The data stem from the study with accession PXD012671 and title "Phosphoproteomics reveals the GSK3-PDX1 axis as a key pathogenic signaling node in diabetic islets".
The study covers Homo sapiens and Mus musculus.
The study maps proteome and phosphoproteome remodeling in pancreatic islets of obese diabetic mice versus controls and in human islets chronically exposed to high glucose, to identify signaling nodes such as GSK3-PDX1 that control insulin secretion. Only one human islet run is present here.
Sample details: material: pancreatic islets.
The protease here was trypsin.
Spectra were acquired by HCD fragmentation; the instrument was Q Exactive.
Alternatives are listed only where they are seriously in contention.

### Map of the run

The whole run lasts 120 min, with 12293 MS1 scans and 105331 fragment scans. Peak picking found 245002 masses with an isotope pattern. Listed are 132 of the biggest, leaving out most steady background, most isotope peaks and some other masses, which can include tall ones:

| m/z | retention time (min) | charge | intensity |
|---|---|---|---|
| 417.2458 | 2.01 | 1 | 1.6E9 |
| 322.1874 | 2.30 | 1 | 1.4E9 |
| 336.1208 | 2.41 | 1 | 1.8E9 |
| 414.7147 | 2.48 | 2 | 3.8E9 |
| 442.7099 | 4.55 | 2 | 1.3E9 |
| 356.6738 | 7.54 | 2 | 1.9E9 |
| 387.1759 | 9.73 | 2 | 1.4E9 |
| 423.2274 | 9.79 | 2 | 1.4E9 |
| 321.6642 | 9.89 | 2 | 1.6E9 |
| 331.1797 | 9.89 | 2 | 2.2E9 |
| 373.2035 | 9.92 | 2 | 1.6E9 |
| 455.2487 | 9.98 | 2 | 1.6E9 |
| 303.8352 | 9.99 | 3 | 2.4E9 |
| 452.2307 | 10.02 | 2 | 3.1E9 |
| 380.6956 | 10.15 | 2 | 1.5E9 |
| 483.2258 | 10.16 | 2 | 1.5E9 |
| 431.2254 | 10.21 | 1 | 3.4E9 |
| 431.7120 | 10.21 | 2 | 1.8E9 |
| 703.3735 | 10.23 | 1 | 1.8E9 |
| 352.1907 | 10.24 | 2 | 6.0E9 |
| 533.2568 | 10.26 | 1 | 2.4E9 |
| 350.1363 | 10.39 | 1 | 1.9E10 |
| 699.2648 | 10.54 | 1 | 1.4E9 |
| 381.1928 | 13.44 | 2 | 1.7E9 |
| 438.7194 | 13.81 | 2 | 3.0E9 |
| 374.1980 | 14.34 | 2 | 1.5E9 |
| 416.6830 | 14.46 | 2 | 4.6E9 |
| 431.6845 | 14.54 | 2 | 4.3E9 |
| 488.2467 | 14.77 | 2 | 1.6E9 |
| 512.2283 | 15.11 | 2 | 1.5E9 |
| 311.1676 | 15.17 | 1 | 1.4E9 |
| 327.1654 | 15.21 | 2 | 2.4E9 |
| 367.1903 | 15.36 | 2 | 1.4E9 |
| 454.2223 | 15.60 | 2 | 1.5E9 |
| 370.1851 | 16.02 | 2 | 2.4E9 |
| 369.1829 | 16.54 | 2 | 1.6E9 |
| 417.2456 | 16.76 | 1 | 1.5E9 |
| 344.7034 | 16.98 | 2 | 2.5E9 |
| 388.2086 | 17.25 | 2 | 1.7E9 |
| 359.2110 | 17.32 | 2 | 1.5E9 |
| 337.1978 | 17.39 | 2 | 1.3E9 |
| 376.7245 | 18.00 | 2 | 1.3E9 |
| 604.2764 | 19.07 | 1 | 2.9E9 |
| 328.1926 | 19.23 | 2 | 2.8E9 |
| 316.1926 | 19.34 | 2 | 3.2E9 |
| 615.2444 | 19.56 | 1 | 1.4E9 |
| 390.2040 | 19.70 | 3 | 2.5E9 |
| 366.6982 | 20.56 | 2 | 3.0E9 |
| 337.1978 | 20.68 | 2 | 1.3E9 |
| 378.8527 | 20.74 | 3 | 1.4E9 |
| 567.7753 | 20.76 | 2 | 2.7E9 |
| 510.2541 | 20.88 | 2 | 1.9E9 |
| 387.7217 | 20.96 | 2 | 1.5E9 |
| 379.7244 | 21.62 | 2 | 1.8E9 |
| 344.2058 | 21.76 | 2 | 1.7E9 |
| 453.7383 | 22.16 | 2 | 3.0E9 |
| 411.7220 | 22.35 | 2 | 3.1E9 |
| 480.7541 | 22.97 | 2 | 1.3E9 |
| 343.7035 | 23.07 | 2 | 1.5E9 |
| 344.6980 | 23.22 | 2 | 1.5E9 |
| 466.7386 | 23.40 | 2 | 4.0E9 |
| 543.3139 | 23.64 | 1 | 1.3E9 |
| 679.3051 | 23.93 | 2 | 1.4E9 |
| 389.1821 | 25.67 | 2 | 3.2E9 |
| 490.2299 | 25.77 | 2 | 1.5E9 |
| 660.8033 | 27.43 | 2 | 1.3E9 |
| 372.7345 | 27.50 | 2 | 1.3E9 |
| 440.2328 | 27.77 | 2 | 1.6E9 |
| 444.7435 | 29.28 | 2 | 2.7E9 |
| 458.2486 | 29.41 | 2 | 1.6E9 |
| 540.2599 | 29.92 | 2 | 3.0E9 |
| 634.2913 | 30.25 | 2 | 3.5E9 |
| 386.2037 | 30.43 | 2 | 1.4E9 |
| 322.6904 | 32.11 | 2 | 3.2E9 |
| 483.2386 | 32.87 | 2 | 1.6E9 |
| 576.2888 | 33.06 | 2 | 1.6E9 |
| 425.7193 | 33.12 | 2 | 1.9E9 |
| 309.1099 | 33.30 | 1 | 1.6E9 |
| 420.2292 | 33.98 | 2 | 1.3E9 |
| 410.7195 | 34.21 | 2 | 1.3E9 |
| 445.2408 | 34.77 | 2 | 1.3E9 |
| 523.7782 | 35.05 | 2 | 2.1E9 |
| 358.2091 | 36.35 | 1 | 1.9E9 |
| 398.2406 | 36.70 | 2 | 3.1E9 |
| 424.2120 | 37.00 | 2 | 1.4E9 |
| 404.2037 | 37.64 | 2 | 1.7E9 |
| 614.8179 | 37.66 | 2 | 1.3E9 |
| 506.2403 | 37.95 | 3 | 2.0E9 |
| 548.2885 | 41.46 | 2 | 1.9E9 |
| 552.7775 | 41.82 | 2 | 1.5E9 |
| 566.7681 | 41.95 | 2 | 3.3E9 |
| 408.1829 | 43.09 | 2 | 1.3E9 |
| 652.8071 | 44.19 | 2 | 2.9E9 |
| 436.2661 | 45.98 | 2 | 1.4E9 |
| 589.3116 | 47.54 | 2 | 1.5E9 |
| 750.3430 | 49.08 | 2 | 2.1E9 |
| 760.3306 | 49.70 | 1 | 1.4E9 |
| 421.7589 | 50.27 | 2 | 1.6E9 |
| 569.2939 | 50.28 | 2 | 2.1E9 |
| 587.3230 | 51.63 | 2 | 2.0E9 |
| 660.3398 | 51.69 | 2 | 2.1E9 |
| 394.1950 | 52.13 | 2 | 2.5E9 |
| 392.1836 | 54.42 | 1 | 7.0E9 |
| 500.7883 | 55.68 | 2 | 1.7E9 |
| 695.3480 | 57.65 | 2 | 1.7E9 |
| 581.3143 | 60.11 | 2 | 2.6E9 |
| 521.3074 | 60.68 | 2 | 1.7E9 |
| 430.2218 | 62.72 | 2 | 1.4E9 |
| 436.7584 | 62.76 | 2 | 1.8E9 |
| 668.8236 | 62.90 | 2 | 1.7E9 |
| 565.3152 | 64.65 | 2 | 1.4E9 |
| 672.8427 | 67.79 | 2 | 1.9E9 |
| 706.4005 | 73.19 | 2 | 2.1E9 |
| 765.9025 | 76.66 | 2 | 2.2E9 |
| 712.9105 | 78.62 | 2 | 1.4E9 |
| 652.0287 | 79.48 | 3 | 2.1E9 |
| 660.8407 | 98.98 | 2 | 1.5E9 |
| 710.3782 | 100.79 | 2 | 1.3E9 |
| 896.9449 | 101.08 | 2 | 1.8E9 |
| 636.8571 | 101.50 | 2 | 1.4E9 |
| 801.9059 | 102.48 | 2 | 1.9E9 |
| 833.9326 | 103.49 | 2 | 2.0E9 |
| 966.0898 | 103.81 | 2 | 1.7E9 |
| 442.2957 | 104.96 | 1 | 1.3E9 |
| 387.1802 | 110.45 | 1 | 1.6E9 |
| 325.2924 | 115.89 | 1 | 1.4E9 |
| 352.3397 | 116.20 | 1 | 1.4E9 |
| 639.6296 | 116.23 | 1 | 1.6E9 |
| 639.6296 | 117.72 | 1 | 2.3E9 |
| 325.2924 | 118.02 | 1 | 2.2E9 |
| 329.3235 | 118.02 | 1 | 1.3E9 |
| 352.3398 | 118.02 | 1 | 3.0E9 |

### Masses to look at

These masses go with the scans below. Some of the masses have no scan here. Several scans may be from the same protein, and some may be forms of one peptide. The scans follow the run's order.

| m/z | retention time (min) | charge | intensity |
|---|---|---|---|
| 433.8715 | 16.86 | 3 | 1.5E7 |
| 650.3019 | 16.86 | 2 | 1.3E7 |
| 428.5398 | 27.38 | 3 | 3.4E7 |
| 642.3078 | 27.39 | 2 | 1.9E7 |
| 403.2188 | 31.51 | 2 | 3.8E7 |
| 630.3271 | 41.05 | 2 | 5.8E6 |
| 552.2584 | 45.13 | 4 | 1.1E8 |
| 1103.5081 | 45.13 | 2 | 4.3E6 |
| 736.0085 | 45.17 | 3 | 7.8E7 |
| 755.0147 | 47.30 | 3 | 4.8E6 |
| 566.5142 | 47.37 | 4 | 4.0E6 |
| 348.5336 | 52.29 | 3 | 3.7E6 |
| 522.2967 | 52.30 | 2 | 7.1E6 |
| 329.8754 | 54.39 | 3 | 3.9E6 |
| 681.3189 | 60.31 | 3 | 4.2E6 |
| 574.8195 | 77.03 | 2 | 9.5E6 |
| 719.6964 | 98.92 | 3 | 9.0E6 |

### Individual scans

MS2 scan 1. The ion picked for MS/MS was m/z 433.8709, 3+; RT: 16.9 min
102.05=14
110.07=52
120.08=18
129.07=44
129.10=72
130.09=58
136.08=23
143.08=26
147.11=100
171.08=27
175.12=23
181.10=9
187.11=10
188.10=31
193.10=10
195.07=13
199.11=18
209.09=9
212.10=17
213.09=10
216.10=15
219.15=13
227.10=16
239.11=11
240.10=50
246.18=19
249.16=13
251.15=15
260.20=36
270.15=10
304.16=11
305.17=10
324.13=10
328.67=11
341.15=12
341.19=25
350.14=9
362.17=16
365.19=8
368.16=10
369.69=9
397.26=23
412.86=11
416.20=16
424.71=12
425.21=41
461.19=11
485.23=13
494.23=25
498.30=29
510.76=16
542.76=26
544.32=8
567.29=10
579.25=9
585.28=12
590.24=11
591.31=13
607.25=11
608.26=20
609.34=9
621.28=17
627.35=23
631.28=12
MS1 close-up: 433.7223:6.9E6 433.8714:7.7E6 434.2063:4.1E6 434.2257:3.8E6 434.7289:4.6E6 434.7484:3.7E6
Peaks accounted for: 147.11 -> y1; 129.10 -> y1-H2O; 130.09 -> y1-NH3; 110.07 -> imm. H; 188.10 -> a2; 542.76 -> y9²⁺; 494.23 -> y4; 510.76 -> y9-CH4SO²⁺; 362.17 -> y9³⁺; 216.10 -> b2; 102.05 -> imm. E; 485.23 -> y8-H2O²⁺; 631.28 -> y5; 341.15 -> internal-PEN; 567.29 -> y5-CH4SO; 365.19 -> y3
Hits:
- NTPENLHEM[Oxidation]AK	0.99

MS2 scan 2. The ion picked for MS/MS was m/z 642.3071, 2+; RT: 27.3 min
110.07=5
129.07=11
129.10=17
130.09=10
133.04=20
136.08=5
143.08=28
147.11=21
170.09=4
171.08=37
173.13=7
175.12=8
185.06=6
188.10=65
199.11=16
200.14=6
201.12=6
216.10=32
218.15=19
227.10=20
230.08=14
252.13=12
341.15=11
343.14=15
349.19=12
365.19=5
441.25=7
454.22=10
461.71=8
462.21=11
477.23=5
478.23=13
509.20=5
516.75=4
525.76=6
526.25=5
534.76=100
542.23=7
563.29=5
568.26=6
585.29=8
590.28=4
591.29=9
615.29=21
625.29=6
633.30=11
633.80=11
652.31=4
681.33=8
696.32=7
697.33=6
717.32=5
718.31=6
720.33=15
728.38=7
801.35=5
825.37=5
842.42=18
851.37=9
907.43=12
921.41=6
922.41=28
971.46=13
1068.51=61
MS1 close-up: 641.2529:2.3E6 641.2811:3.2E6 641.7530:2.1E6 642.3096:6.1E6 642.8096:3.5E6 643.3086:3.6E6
Relative to scan 1, this peptide measures about 15.99 Da lighter. The peaks in common include scan 1's b2 and y1. Moved by the same mass, divided by the ion's charge: that scan's y3 to 349.19, y4 to 478.23, y5 to 615.29, y9²⁺ to 534.76.
Peaks accounted for: 534.76 -> y9²⁺; 188.10 -> a2; 1068.51 -> y9; 216.10 -> b2; 147.11 -> y1; 615.29 -> y5; 227.10 -> internal-PE; 218.15 -> y2; 842.42 -> y7; 129.10 -> y1-H2O; 199.11 -> internal-TP; 720.33 -> internal-PENLHE; 478.23 -> y4; 971.46 -> y8; 349.19 -> y3; 633.80 -> precursor-NH3²⁺; 341.15 -> internal-PEN; 633.30 -> precursor-H2O²⁺; 130.09 -> y1-NH3; 591.29 -> internal-PENLH; 585.29 -> y10²⁺; 728.38 -> y6; 201.12 -> y2-NH3; 525.76 -> y9-H2O²⁺; 200.14 -> y2-H2O; 110.07 -> imm. H; 477.23 -> y8-H2O²⁺; 526.25 -> y9-NH3²⁺
Hits:
- NTPENLHEMAK	0.99

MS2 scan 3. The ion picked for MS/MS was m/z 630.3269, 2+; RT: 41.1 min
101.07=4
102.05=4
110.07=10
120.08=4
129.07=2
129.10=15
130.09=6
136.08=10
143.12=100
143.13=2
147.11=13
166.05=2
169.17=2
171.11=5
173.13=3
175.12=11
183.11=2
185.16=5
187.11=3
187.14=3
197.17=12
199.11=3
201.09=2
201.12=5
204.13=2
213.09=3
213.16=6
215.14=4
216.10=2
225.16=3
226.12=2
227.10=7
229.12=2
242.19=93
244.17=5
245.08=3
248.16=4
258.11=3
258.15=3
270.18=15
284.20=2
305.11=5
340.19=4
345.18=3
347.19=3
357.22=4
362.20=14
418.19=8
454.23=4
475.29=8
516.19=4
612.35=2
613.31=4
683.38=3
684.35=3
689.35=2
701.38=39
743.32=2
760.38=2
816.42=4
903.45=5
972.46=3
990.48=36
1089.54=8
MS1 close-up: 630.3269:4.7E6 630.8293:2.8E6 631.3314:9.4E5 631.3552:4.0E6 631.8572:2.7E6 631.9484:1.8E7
Peaks accounted for: 143.12 -> a1; 242.19 -> a2; 701.38 -> y6; 990.48 -> y9; 270.18 -> b2; 129.10 -> y1-H2O; 362.20 -> y3; 147.11 -> y1; 475.29 -> y4; 1089.54 -> y10; 227.10 -> internal-PE; 130.09 -> y1-NH3; 171.11 -> b1; 903.45 -> y8; 248.16 -> y2; 357.22 -> b3; 102.05 -> imm. E; 340.19 -> internal-PEI; 454.23 -> internal-PEIN; 816.42 -> y7; 213.09 -> internal-DP; 199.11 -> internal-PE-CO; 972.46 -> y9-H2O; 345.18 -> y3-NH3; 683.38 -> y6-H2O; 684.35 -> y6-NH3; 187.11 -> internal-VS; 216.10 -> internal-NT
Hits:
- [Carbamidomethyl]-LVSSDPEINTK	0.85

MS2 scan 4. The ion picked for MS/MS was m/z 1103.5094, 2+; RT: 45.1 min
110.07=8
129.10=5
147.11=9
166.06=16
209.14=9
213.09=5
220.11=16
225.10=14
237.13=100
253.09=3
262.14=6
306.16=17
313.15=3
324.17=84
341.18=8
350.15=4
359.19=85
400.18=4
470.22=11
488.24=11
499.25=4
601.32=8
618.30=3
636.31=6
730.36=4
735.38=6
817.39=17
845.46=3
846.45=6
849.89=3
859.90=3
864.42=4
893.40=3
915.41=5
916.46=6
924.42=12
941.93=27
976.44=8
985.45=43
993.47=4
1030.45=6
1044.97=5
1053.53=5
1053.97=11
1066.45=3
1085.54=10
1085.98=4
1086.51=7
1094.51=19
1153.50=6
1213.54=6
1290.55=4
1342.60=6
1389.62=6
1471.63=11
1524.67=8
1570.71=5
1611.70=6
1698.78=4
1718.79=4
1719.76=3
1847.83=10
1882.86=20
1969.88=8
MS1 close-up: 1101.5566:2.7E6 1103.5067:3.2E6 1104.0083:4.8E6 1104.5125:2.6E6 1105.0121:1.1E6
Peaks accounted for: 237.13 -> b2; 359.19 -> y3; 324.17 -> b3; 985.45 -> y18²⁺; 941.93 -> y17²⁺; 1882.86 -> y17; 1094.51 -> precursor-H2O²⁺; 817.39 -> y7; 306.16 -> b3-H2O; 225.10 -> internal-HS; 924.42 -> b17²⁺; 488.24 -> y4; 1471.63 -> y12; 470.22 -> y4-H2O; 1053.97 -> y19²⁺; 1847.83 -> b17; 147.11 -> y1; 209.14 -> a2; 601.32 -> y5; 976.44 -> y18-H2O²⁺; 1969.88 -> y18; 110.07 -> imm. H; 341.18 -> y3-H2O; 636.31 -> b7; 916.46 -> y8; 262.14 -> y2; 735.38 -> b8; 1213.54 -> y10; 1342.60 -> y11; 1153.50 -> b11; 1389.62 -> b13; 1030.45 -> b19²⁺; 1570.71 -> y13; 915.41 -> b17-H2O²⁺; 1053.53 -> y9; 213.09 -> internal-PD; 1044.97 -> y19-H2O²⁺; 129.10 -> y1-H2O; 1718.79 -> b16; 1698.78 -> y15; 864.42 -> b9; 1290.55 -> b12; 730.36 -> y6; 993.47 -> b10; 859.90 -> b16²⁺; 893.40 -> y16²⁺; 618.30 -> b7-H2O; 849.89 -> y15²⁺; 313.15 -> internal-PSGA
Hits:
- VHSPSGAVEEC[Carbamidomethyl]HVSELEPDK	0.99

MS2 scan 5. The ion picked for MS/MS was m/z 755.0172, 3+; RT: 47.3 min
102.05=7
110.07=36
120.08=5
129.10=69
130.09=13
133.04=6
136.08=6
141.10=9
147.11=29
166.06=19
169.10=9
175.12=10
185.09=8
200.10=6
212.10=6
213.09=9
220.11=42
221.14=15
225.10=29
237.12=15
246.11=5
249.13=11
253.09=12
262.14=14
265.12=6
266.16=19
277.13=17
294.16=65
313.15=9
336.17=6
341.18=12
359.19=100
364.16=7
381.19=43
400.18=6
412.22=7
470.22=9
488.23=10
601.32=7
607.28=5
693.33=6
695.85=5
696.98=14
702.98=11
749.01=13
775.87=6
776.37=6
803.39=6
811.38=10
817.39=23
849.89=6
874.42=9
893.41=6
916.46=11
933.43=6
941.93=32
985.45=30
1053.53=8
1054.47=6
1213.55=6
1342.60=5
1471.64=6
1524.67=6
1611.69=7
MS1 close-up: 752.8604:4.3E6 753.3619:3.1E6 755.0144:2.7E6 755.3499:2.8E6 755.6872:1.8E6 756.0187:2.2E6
Relative to scan 4, this peptide measures about 57.03 Da heavier. Shared peaks include that scan's y9, y10, y11, y12, y15²⁺, y16²⁺, y17²⁺ and y18²⁺. Shifted by that mass: that scan's b2 to 294.16, b3 to 381.19, b7 to 693.33.
Peaks accounted for: 359.19 -> y3; 129.10 -> a1; 294.16 -> b2; 381.19 -> b3; 110.07 -> imm. H; 941.93 -> y17²⁺; 985.45 -> y18²⁺; 225.10 -> internal-HS; 147.11 -> y1; 817.39 -> y7; 266.16 -> a2; 262.14 -> y2; 130.09 -> y1-NH3; 749.01 -> precursor-H2O³⁺; 341.18 -> y3-H2O; 702.98 -> y19³⁺; 916.46 -> y8; 488.23 -> y4; 313.15 -> internal-PSGA; 470.22 -> y4-H2O; 213.09 -> internal-PD; 1053.53 -> y9; 185.09 -> internal-SP; 601.32 -> y5; 412.22 -> internal-PSGAV; 102.05 -> imm. E; 133.04 -> imm. C(cam); 893.41 -> y16²⁺; 693.33 -> b7; 1213.55 -> y10; 933.43 -> y17-NH3²⁺; 1471.64 -> y12; 849.89 -> y15²⁺; 607.28 -> y10²⁺; 1342.60 -> y11
Hits:
- [Carbamidomethyl]-VHSPSGAVEEC[Carbamidomethyl]HVSELEPDK	0.65
- VH[Carbamidomethyl]SPSGAVEEC[Carbamidomethyl]HVSELEPDK	0.10

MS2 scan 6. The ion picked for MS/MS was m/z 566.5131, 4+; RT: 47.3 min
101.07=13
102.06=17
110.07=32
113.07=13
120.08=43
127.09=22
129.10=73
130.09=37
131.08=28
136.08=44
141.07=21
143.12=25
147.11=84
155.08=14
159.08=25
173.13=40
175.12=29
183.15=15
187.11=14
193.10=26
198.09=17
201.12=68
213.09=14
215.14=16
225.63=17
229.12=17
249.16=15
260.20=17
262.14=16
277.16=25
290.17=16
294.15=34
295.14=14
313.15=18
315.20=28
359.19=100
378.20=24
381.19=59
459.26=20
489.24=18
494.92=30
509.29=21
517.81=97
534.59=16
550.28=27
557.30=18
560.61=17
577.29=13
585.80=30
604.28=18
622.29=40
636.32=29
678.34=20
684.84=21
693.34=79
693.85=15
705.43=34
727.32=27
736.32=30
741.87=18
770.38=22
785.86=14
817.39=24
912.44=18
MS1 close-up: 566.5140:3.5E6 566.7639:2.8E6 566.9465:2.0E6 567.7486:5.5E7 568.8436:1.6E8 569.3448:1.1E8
Peaks accounted for: 359.19 -> y3; 147.11 -> y1; 693.34 -> b7; 129.10 -> a1; 381.19 -> b3; 622.29 -> b6; 130.09 -> y1-NH3; 294.15 -> b2; 110.07 -> imm. H; 736.32 -> y12²⁺; 727.32 -> y12-H2O²⁺; 817.39 -> y7; 604.28 -> b6-H2O; 313.15 -> internal-PSGA; 102.06 -> imm. E; 262.14 -> y2; 785.86 -> y13²⁺
Hits:
- [Carbamidomethyl]-VHSPSGAVEEC[Carbamidomethyl]HVSELEPDK	0.35

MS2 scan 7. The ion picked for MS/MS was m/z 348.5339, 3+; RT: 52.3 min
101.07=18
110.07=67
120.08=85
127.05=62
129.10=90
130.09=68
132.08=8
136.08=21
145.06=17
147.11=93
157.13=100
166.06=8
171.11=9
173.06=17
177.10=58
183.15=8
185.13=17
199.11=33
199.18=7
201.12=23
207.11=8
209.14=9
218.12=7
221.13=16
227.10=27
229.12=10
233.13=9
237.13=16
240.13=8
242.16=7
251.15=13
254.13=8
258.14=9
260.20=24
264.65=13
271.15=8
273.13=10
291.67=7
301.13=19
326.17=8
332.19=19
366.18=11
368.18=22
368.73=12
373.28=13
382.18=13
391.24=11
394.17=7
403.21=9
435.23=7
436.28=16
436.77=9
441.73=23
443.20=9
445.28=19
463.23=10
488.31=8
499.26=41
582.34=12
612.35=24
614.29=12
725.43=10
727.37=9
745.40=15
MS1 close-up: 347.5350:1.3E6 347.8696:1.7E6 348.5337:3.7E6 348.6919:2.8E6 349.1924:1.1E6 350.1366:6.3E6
Peaks accounted for: 147.11 -> y1; 129.10 -> y1-H2O; 130.09 -> y1-NH3; 260.20 -> y2; 145.06 -> a2; 173.06 -> b2; 373.28 -> y3; 443.20 -> b4; 488.31 -> y4
Hits:
- GDNRLDLLK	0.99
Likely also present: ALPEVHYHLGQK (4+, m/z 348.69): 185.13 -> b2; 332.19 -> y3; 445.28 -> y4; 582.34 -> y5; 745.40 -> y6

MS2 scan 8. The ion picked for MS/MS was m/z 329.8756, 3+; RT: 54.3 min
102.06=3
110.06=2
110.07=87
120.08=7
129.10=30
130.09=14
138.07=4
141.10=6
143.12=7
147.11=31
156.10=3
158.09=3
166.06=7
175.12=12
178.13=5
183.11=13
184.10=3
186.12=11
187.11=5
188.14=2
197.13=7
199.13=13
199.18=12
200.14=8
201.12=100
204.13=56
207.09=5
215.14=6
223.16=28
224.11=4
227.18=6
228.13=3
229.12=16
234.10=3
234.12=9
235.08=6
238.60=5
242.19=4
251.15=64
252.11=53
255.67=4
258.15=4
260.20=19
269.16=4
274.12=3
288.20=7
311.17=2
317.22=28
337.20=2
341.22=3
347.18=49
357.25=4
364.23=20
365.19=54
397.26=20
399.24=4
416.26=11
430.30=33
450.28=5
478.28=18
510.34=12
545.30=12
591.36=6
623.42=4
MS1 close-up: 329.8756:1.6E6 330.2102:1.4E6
Peaks accounted for: 110.07 -> imm. H; 251.15 -> internal-LH; 365.19 -> b3; 252.11 -> b2; 347.18 -> b3-H2O; 147.11 -> y1; 129.10 -> y1-H2O; 223.16 -> internal-LH-CO; 364.23 -> internal-LLH; 397.26 -> y3; 260.20 -> y2; 478.28 -> b4; 130.09 -> y1-NH3; 199.13 -> y3²⁺; 199.18 -> internal-LL-CO; 510.34 -> y4; 200.14 -> internal-NL-CO; 235.08 -> b2-NH3; 591.36 -> b5; 227.18 -> internal-LL; 450.28 -> a4; 224.11 -> a2; 242.19 -> y2-H2O; 255.67 -> y4²⁺; 623.42 -> y5; 228.13 -> internal-NL; 341.22 -> internal-NLL; 234.10 -> b2-H2O; 337.20 -> a3
Hits:
- HNLLLHLK	0.99

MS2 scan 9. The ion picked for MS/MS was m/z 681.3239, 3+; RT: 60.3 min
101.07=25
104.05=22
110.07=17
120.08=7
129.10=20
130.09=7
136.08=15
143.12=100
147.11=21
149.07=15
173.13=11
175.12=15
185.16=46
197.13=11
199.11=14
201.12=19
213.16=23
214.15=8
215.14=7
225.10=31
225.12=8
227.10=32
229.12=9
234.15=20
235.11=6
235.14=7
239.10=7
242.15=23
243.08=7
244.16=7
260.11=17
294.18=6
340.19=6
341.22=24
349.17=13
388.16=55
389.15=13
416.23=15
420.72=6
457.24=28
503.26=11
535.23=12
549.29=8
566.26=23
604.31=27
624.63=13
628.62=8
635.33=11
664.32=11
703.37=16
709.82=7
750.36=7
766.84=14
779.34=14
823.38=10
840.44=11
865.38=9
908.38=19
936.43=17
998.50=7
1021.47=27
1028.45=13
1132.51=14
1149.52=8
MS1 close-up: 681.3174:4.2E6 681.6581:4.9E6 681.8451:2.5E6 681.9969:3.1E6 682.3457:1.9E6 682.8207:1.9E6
Peaks accounted for: 143.12 -> a1; 604.31 -> y6; 104.05 -> imm. M; 936.43 -> y18²⁺; 110.07 -> imm. H; 703.37 -> y7; 175.12 -> y1; 416.23 -> y4; 766.84 -> y15²⁺; 624.63 -> y18³⁺; 503.26 -> y5; 840.44 -> y8; 823.38 -> y16²⁺; 709.82 -> y14²⁺; 998.50 -> y10; 420.72 -> y8²⁺
Hits:
- [Carbamidomethyl]-IPEINSSDMSAHVTSPSGR	0.85

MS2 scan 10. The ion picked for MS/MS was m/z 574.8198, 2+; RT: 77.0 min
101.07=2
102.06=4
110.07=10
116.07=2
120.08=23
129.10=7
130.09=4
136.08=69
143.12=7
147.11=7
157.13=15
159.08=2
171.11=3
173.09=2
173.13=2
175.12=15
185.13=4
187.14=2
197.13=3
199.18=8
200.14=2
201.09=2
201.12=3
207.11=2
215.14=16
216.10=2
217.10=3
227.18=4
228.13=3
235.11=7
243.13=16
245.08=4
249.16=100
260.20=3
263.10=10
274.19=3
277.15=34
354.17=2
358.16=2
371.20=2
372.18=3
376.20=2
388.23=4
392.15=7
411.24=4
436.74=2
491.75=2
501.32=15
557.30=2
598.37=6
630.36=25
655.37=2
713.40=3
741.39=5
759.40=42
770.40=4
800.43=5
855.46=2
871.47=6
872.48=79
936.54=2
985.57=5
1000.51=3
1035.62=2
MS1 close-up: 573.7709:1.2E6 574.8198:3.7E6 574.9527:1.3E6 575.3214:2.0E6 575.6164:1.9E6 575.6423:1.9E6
Peaks accounted for: 249.16 -> a2; 872.48 -> y7; 136.08 -> imm. Y; 759.40 -> y6; 277.15 -> b2; 630.36 -> y5; 215.14 -> internal-IE-CO; 243.13 -> internal-IE; 175.12 -> y1; 501.32 -> y4; 199.18 -> internal-II-CO; 985.57 -> y8; 741.39 -> y6-H2O; 388.23 -> y3; 102.06 -> imm. E; 227.18 -> internal-II; 372.18 -> internal-IEE; 274.19 -> y2; 228.13 -> internal-LN; 855.46 -> y7-NH3; 200.14 -> internal-LN-CO; 436.74 -> y7²⁺
Hits:
- YIIEELNVR	0.99

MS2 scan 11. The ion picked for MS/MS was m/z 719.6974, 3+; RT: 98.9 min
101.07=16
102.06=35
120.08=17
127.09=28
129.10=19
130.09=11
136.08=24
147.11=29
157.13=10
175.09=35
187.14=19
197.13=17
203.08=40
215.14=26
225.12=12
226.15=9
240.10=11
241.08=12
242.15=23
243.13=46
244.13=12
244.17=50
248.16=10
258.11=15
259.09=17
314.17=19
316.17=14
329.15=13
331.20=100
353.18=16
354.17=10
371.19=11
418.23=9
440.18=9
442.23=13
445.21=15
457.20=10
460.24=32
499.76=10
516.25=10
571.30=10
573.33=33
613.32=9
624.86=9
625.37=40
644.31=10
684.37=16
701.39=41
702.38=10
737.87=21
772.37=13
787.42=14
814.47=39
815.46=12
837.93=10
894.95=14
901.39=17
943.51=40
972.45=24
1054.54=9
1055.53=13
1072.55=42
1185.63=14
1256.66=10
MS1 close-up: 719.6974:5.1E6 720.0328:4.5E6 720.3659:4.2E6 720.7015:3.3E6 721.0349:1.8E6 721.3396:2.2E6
Peaks accounted for: 331.20 -> y3; 244.17 -> y2; 243.13 -> internal-LE; 1072.55 -> y9; 701.39 -> y6; 203.08 -> b2; 943.51 -> y8; 814.47 -> y7; 175.09 -> a2; 102.06 -> imm. E; 573.33 -> y5; 460.24 -> y4; 147.11 -> y1; 215.14 -> internal-LE-CO; 972.45 -> b9; 242.15 -> internal-LQ; 129.10 -> y1-H2O; 314.17 -> y3-NH3; 259.09 -> internal-EE; 684.37 -> y6-NH3; 101.07 -> imm. Q; 353.18 -> internal-ELQ-H2O; 258.11 -> internal-QE; 445.21 -> b4; 1185.63 -> y10; 316.17 -> b3; 329.15 -> internal-EAQ; 772.37 -> b7; 1055.53 -> y9-NH3; 442.23 -> y4-H2O; 241.08 -> internal-EE-H2O; 225.12 -> internal-LE-H2O; 371.19 -> internal-ELQ; 130.09 -> y1-NH3; 240.10 -> internal-QE-H2O; 457.20 -> internal-EAQQ; 1256.66 -> y11; 644.31 -> b6; 516.25 -> b5; 1054.54 -> y9-H2O; 226.15 -> y2-H2O
Hits:
- AMLEAQQEALEELQLESPK	0.99

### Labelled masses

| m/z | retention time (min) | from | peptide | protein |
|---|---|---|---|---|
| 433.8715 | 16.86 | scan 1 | NTPENLHEM[Oxidation]AK | LACTB2 |
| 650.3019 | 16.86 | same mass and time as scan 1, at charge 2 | NTPENLHEM[Oxidation]AK | LACTB2 |
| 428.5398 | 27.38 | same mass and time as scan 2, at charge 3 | NTPENLHEMAK | LACTB2 |
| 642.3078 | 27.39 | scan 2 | NTPENLHEMAK | LACTB2 |
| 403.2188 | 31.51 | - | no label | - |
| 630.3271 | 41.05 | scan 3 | [Carbamidomethyl]-LVSSDPEINTK | NUDC |
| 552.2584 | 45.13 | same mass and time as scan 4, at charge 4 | VHSPSGAVEEC[Carbamidomethyl]HVSELEPDK | FLNB |
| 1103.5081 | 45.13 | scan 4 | VHSPSGAVEEC[Carbamidomethyl]HVSELEPDK | FLNB |
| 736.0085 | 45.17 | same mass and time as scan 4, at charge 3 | VHSPSGAVEEC[Carbamidomethyl]HVSELEPDK | FLNB |
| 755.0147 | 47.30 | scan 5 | [Carbamidomethyl]-VHSPSGAVEEC[Carbamidomethyl]HVSELEPDK (uncertain) | FLNB, if the peptide is right |
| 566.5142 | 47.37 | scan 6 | [Carbamidomethyl]-VHSPSGAVEEC[Carbamidomethyl]HVSELEPDK (only a guess) | FLNB, if the peptide is right |
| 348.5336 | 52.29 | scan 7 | GDNRLDLLK | IARS1 |
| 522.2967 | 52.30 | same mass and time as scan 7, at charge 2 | GDNRLDLLK | IARS1 |
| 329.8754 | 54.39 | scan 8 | HNLLLHLK | LACTB2 |
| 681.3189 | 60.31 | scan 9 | [Carbamidomethyl]-IPEINSSDMSAHVTSPSGR | FLNB |
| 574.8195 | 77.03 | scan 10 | YIIEELNVR | IARS1 |
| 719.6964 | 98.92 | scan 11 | AMLEAQQEALEELQLESPK | MRPL40 |

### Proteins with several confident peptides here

- Scans 1, 2 and 8: 2 peptides of Endoribonuclease LACTB2 (LACTB2, Q53H82). These scans cover residues 248-266 of its 288 residues.
- Scans 4 and 9: 2 peptides of Filamin-B (FLNB, O75369). These scans cover residues 2121-2139 and 2323-2342 of its 2602 residues. Scans 5 and 6 may belong here too.
- Scans 7 and 10: 2 peptides of Isoleucine--tRNA ligase, cytoplasmic (IARS1, P41252). These scans cover residues 869-877 and 1105-1113 of its 1262 residues.